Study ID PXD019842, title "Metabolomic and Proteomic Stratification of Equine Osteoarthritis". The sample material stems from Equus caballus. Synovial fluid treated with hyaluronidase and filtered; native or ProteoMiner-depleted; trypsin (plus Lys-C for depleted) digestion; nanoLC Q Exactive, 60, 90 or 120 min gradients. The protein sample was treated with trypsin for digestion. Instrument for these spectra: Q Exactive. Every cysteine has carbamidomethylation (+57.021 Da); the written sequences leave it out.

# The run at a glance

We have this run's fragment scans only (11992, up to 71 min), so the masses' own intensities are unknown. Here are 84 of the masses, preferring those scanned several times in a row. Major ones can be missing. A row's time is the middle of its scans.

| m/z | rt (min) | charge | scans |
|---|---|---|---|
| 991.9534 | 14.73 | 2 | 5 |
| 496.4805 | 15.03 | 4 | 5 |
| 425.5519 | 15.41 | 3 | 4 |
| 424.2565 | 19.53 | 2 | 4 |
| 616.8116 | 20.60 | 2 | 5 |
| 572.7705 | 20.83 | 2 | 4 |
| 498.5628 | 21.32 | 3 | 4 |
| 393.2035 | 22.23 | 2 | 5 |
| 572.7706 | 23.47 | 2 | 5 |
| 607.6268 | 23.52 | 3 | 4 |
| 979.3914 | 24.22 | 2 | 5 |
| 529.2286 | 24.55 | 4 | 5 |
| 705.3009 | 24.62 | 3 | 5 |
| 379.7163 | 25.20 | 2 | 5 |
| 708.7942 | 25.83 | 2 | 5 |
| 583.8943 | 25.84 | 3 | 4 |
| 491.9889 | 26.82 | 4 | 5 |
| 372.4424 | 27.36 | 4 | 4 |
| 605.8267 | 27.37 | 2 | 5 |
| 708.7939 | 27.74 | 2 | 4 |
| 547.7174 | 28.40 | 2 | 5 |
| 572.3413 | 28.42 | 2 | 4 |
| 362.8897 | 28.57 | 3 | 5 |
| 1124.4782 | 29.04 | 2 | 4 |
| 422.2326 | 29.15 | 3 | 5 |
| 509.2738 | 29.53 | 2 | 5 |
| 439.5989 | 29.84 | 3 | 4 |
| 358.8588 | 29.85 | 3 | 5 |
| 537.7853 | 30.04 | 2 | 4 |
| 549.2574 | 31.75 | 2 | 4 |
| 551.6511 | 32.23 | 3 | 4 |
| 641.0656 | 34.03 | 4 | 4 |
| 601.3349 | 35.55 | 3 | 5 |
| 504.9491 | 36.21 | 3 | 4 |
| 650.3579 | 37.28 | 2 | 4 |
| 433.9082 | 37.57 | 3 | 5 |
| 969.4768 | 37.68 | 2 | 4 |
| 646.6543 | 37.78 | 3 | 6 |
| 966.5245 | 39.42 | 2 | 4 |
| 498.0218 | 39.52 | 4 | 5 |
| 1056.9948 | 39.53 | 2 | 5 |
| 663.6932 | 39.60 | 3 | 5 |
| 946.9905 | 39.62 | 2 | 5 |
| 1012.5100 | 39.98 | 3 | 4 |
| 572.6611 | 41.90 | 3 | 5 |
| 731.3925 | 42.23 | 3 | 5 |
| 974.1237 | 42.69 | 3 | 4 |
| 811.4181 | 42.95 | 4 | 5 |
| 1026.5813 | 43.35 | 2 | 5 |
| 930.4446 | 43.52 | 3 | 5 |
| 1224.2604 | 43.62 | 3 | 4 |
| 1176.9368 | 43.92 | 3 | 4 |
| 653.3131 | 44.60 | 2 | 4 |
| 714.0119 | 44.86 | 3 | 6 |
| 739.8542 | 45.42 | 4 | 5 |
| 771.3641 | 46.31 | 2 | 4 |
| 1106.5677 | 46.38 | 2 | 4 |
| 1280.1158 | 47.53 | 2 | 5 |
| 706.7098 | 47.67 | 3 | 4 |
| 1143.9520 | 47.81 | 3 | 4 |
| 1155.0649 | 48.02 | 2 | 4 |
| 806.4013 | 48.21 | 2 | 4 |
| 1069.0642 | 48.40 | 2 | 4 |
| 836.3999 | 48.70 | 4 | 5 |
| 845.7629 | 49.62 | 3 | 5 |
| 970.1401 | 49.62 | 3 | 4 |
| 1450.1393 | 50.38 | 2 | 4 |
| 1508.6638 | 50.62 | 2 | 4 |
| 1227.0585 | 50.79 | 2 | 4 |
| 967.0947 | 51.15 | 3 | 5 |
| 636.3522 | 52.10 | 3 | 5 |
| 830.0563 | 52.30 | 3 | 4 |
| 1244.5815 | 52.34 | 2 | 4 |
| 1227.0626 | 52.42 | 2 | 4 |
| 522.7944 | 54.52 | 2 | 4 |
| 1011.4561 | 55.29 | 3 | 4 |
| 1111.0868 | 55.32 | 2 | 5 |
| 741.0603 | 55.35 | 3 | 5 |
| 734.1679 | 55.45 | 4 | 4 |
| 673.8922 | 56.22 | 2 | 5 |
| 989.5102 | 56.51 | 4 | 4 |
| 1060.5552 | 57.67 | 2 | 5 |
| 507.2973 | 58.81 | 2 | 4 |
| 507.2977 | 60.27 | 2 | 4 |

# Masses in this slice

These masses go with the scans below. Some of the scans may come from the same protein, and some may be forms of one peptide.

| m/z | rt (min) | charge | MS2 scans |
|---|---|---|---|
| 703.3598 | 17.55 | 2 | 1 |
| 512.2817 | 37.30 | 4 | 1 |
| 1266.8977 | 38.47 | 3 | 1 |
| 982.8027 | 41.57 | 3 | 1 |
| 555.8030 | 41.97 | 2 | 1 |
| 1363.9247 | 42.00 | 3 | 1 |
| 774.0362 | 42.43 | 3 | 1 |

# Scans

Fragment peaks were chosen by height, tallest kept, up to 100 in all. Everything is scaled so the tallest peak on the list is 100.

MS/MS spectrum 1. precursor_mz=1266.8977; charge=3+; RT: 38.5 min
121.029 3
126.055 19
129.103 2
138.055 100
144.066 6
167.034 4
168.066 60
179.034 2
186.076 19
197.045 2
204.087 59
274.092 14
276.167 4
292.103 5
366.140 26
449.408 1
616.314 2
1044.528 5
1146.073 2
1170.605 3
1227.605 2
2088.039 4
Putative IDs:
1. KVCLDCPLLAPLNDTR with an N-glycan of about 1914 Da, composition not settled: 90%
Assignments: y2 +TR (276.167), b5 (616.314), b10 (1170.605), ox HexNAc fragment (138.055), ox HexNAc fragment (144.066), ox HexNAc-2H2O (168.066), ox HexNAc-H2O (186.076), ox HexNAc (204.087), ox NeuAc-H2O (274.092), ox NeuAc (292.103), ox HexHexNAc (366.140), Y1^2+ (1044.528), Y2^2+ (1146.073), Y1 (2088.039)

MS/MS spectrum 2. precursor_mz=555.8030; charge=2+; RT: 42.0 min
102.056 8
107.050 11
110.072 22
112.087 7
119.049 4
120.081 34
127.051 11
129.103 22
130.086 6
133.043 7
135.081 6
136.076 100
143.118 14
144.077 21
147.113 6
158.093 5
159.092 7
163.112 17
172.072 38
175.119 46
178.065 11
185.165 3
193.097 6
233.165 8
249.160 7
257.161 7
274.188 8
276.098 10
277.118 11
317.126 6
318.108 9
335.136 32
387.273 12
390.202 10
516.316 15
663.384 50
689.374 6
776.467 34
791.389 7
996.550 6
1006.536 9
Putative IDs:
1. NGYLFELVR: 99%
Assignments: y1 +R (175.119), y2 +V (274.188), y3 +L (387.273), y4 +E (516.316), y5 +F (663.384), y6 +L (776.467), y8 +GY (996.550), b2 +NG (172.072), b3 +Y (335.136), y1-17 (158.093), y2-17 (257.161), b3-18 (317.126), b3-17 (318.108), a2 (144.077), internal FE (277.118), internal LFE (390.202), immonium E (102.056), immonium R-17 (112.087), immonium F (120.081), immonium Y (136.076)

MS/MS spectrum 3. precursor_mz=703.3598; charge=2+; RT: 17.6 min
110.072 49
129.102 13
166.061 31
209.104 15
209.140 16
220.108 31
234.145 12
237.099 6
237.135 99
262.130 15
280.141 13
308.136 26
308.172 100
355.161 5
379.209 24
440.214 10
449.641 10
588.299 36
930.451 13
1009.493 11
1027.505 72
Putative IDs:
1. VHAAPPSGTPAGESK: 90%
Assignments: y2 +SK (234.145), y6 (588.299), y10 (930.451), y11 +P (1027.505), b2 +VH (237.135), b3 +A (308.172), b4 +A (379.209), y1-18 (129.102), y11-18 (1009.493), a2 (209.140), internal HA (209.104), internal HAA (280.141), internal PAGE (355.161), internal PPSGT (440.214), immonium H (110.072)

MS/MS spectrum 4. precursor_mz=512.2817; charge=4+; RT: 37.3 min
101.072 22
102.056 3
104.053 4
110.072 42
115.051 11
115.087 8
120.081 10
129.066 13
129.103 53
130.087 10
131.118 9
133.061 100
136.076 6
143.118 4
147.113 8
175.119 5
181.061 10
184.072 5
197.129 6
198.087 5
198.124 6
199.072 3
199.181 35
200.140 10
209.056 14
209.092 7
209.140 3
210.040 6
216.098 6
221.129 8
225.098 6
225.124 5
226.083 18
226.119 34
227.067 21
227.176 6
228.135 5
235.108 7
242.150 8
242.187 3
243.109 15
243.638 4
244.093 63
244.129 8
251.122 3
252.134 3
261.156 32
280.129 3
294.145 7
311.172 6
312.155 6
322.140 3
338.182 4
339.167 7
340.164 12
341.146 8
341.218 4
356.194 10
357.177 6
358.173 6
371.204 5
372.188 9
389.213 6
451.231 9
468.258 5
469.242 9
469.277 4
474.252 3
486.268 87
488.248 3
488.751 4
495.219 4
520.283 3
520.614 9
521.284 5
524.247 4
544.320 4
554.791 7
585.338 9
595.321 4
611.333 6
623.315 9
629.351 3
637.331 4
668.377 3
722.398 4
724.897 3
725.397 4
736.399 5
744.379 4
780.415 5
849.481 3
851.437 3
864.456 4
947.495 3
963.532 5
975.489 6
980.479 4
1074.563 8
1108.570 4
Putative IDs:
1. DQLIQNLLKEEHVPQNK: 99%
Assignments: y1 +K (147.113), y2 +N (261.156), y3 +Q (389.213), y4 +P (486.268), y4^2+ (243.638), y5 +V (585.338), y6 +H (722.398), y7 +E (851.437), y8 +E (980.479), y9 +K (1108.570), y9^2+ (554.791), y10^2+ +L (611.333), y12^2+ +NL (724.897), b2 +DQ (244.093), b3 +L (357.177), y1-18 (129.103), y1-17 (130.087), y2-17 (244.129), y3-18 (371.204), y3-17 (372.188), y4-18 (468.258), y4-17 (469.242), y13-17^2+ (780.415), b2-18 (226.083), b2-17 (227.067), b3-18 (339.167), a2 (216.098), internal PQN (340.164), internal NLL (341.218), internal IQN (356.194), internal LIQN (469.277), internal EEHV (495.219), internal KEEH (524.247), immonium Q (101.072), immonium E (102.056), immonium H (110.072), y12^2+ isotope (725.397)

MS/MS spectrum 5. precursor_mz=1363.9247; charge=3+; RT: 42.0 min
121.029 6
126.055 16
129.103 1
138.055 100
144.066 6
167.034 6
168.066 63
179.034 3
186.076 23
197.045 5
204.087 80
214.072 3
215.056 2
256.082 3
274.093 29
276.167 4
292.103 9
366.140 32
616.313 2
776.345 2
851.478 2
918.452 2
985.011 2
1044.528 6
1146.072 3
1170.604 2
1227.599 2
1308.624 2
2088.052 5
Putative IDs:
1. KVCLDCPLLAPLN(+2204.77)DTR: 90%
Assignments: y2 +TR (276.167), b5 (616.313), b6 +C (776.345), b10 (1170.604), ox HexNAc fragment (138.055), ox HexNAc fragment (144.066), ox HexNAc-2H2O (168.066), ox HexNAc-H2O (186.076), ox HexNAc (204.087), ox NeuAc-H2O (274.093), ox NeuAc (292.103), ox HexHexNAc (366.140), Y1^2+ (1044.528), Y2^2+ (1146.072), Y1 (2088.052)

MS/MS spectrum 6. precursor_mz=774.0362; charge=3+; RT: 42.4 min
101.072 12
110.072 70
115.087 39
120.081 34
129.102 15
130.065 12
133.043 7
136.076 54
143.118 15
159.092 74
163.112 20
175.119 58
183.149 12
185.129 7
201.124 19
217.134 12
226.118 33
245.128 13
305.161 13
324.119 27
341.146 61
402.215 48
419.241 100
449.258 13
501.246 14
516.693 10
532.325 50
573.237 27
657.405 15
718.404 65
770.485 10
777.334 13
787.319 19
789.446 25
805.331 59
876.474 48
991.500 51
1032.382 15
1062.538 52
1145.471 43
Putative IDs:
1. ISYHGSCPQDLADSAWIPFR: 99%
Assignments: y1 +R (175.119), y3 +PF (419.241), y4 +I (532.325), y5 +W (718.404), y6 +A (789.446), y7 +S (876.474), y8 +D (991.500), y9 +A (1062.538), b2 +IS (201.124), b4 +YH (501.246), b7 +GSC (805.331), b10 +PQD (1145.471), b10^2+ (573.237), y2-17 (305.161), y3-17 (402.215), b7-18 (787.319), a7 (777.334), internal LA (185.129), internal PF-28 (217.134), internal PQ (226.118), internal PF (245.128), internal PQD (341.146), immonium Q (101.072), immonium H (110.072), immonium F (120.081), immonium C(cam) (133.043), immonium Y (136.076), immonium W (159.092)

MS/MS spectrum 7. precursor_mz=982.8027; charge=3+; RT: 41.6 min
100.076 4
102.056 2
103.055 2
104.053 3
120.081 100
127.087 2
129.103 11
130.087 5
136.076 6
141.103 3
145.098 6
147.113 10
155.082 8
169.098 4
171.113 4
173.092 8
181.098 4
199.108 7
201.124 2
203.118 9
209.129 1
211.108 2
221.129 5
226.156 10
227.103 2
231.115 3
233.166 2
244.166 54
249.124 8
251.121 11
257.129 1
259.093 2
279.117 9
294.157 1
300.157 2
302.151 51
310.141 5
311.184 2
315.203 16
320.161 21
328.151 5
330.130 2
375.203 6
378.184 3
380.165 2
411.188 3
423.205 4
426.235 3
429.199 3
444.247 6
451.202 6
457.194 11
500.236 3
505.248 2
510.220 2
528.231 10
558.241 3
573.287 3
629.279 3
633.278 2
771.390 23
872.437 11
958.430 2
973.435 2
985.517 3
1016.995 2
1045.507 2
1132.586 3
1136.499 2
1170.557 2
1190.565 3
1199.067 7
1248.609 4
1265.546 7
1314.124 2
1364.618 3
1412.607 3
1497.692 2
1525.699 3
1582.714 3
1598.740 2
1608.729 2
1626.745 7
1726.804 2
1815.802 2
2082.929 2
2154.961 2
Putative IDs:
1. ATFMVGSYGPRPEEYEFLTPTEEAPK: 99%
Assignments: y1 +K (147.113), y2 +P (244.166), y3 +A (315.203), y4 +E (444.247), y5 +E (573.287), y7 +PT (771.390), y8 +T (872.437), y9 +L (985.517), y10 +F (1132.586), y17^2+ (1016.995), y18^2+ +G (1045.507), y20^2+ +SY (1170.557), y21^2+ +G (1199.067), y22^2+ +V (1248.609), y23^2+ +M (1314.124), b2 +AT (173.092), b3 +F (320.161), b4 +M (451.202), y1-18 (129.103), y1-17 (130.087), y2-18 (226.156), y4-18 (426.235), y21-17^2+ (1190.565), b2-18 (155.082), b3-18 (302.151), a2 (145.098), a4 (423.205), internal AP-28 (141.103), internal AP (169.098), internal TP-28 (171.113), internal TP-18 (181.098), internal TP (199.108), internal TF-28 (221.129), internal PE (227.103), internal MV (231.115), internal TF (249.124), internal FM-28 (251.121), internal EE (259.093), internal FM (279.117), internal TPT (300.157), internal PTE-18 (310.141), internal GPR (311.184), internal PTE (328.151), internal EEA (330.130), internal FMV (378.184), internal TFM (380.165), internal TPTE (429.199), internal PTEE (457.194), internal PTEEA (528.231), immonium E (102.056), immonium M (104.053), immonium F (120.081), immonium Y (136.076)

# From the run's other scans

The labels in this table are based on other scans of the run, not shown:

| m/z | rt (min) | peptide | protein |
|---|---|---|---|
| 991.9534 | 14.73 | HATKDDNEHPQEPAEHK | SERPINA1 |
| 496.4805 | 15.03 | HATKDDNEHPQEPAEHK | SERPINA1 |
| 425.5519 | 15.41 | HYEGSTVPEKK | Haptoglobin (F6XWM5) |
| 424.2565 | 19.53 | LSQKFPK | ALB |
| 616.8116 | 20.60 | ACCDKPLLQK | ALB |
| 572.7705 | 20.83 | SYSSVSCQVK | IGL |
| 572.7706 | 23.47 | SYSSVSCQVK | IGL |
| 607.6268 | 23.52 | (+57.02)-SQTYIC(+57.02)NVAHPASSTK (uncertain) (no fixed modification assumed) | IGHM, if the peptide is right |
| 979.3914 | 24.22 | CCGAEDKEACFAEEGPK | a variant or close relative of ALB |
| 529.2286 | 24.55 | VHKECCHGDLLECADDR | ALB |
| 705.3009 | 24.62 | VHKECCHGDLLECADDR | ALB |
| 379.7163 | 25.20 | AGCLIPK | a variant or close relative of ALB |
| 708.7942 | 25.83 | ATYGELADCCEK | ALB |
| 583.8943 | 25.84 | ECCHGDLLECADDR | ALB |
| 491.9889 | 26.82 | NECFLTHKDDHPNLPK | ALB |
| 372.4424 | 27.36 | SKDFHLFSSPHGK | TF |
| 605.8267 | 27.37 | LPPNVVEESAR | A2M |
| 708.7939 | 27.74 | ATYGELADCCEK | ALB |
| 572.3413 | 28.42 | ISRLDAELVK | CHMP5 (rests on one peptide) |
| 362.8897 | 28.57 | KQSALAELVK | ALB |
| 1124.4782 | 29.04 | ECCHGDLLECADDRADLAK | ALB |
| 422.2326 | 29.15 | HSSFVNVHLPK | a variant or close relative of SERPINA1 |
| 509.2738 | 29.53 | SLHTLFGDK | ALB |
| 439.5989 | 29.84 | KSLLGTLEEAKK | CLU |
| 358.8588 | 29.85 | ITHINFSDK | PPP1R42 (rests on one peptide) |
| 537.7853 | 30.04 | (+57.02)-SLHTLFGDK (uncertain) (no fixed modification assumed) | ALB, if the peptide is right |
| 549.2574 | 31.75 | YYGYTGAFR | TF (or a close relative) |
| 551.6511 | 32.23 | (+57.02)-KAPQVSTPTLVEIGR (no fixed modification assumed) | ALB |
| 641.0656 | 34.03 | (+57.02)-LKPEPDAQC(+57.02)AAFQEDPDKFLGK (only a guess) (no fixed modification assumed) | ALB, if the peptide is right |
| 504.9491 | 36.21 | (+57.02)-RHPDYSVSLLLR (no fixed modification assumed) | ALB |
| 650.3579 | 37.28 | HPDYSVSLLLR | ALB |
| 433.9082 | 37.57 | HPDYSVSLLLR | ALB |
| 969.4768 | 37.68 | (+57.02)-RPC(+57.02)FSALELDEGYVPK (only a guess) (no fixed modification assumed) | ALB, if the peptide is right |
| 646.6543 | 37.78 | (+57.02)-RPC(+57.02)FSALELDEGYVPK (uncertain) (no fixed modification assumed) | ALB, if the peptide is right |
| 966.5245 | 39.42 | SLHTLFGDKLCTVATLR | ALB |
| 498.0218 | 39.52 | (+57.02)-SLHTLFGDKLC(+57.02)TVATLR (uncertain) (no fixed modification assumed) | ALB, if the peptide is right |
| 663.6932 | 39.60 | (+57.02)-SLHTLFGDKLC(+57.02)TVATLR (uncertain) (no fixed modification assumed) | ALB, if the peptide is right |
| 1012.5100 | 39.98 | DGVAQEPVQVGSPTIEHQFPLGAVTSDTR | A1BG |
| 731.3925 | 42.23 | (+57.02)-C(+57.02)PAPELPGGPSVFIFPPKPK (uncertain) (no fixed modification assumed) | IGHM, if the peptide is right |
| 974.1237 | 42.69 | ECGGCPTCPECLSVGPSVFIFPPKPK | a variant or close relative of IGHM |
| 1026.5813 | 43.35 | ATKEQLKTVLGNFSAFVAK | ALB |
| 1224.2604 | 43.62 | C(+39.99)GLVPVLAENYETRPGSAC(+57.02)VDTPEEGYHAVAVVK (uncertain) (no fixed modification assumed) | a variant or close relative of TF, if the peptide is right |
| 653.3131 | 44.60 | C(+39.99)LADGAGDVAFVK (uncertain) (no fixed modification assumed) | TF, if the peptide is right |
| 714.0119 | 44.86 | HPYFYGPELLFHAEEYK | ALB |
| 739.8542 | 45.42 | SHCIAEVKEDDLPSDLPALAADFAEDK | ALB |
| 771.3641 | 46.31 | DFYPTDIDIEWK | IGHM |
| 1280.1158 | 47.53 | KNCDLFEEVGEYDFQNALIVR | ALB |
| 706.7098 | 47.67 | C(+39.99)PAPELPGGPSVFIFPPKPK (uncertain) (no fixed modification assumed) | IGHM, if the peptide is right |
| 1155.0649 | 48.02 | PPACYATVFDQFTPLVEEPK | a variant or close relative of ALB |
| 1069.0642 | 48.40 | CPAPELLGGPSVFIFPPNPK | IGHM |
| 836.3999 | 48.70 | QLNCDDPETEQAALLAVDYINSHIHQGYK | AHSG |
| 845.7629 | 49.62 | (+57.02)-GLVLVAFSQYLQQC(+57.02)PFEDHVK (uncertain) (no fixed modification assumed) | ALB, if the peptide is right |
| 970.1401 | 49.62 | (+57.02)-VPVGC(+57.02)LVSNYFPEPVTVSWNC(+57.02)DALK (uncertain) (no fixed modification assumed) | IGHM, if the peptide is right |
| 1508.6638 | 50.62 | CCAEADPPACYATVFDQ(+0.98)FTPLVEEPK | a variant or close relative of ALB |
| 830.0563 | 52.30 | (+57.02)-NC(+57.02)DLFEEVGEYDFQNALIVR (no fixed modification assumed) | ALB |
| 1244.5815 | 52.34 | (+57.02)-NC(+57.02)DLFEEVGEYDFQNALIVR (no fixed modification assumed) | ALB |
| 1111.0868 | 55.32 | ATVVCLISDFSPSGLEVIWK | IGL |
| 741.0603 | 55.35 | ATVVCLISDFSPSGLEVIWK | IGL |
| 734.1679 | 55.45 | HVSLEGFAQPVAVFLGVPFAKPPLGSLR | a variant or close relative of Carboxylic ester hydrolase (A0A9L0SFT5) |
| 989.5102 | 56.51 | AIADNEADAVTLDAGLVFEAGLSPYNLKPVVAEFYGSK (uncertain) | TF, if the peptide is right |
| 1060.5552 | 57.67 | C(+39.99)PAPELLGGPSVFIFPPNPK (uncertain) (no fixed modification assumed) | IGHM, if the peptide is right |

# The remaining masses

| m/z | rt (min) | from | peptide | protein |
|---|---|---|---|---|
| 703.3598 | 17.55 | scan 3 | VHAAPPSGTPAGESK | MAMDC4 |
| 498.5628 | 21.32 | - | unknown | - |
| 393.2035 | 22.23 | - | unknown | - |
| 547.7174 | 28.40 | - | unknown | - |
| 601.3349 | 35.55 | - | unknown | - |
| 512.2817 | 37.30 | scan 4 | DQLIQNLLKEEHVPQNK | LDHA |
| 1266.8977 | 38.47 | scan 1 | KVCLDCPLLAPLNDTR with an N-glycan of about 1914 Da, composition not settled | AHSG |
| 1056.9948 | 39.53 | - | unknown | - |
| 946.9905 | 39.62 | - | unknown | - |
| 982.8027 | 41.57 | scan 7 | ATFMVGSYGPRPEEYEFLTPTEEAPK | ARHGDIB |
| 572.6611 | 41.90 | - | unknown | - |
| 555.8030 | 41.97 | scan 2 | NGYLFELVR | hrg |
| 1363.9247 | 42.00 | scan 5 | KVCLDCPLLAPLN(+2204.77)DTR | AHSG |
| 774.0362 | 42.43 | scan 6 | ISYHGSCPQDLADSAWIPFR | MRC2 |
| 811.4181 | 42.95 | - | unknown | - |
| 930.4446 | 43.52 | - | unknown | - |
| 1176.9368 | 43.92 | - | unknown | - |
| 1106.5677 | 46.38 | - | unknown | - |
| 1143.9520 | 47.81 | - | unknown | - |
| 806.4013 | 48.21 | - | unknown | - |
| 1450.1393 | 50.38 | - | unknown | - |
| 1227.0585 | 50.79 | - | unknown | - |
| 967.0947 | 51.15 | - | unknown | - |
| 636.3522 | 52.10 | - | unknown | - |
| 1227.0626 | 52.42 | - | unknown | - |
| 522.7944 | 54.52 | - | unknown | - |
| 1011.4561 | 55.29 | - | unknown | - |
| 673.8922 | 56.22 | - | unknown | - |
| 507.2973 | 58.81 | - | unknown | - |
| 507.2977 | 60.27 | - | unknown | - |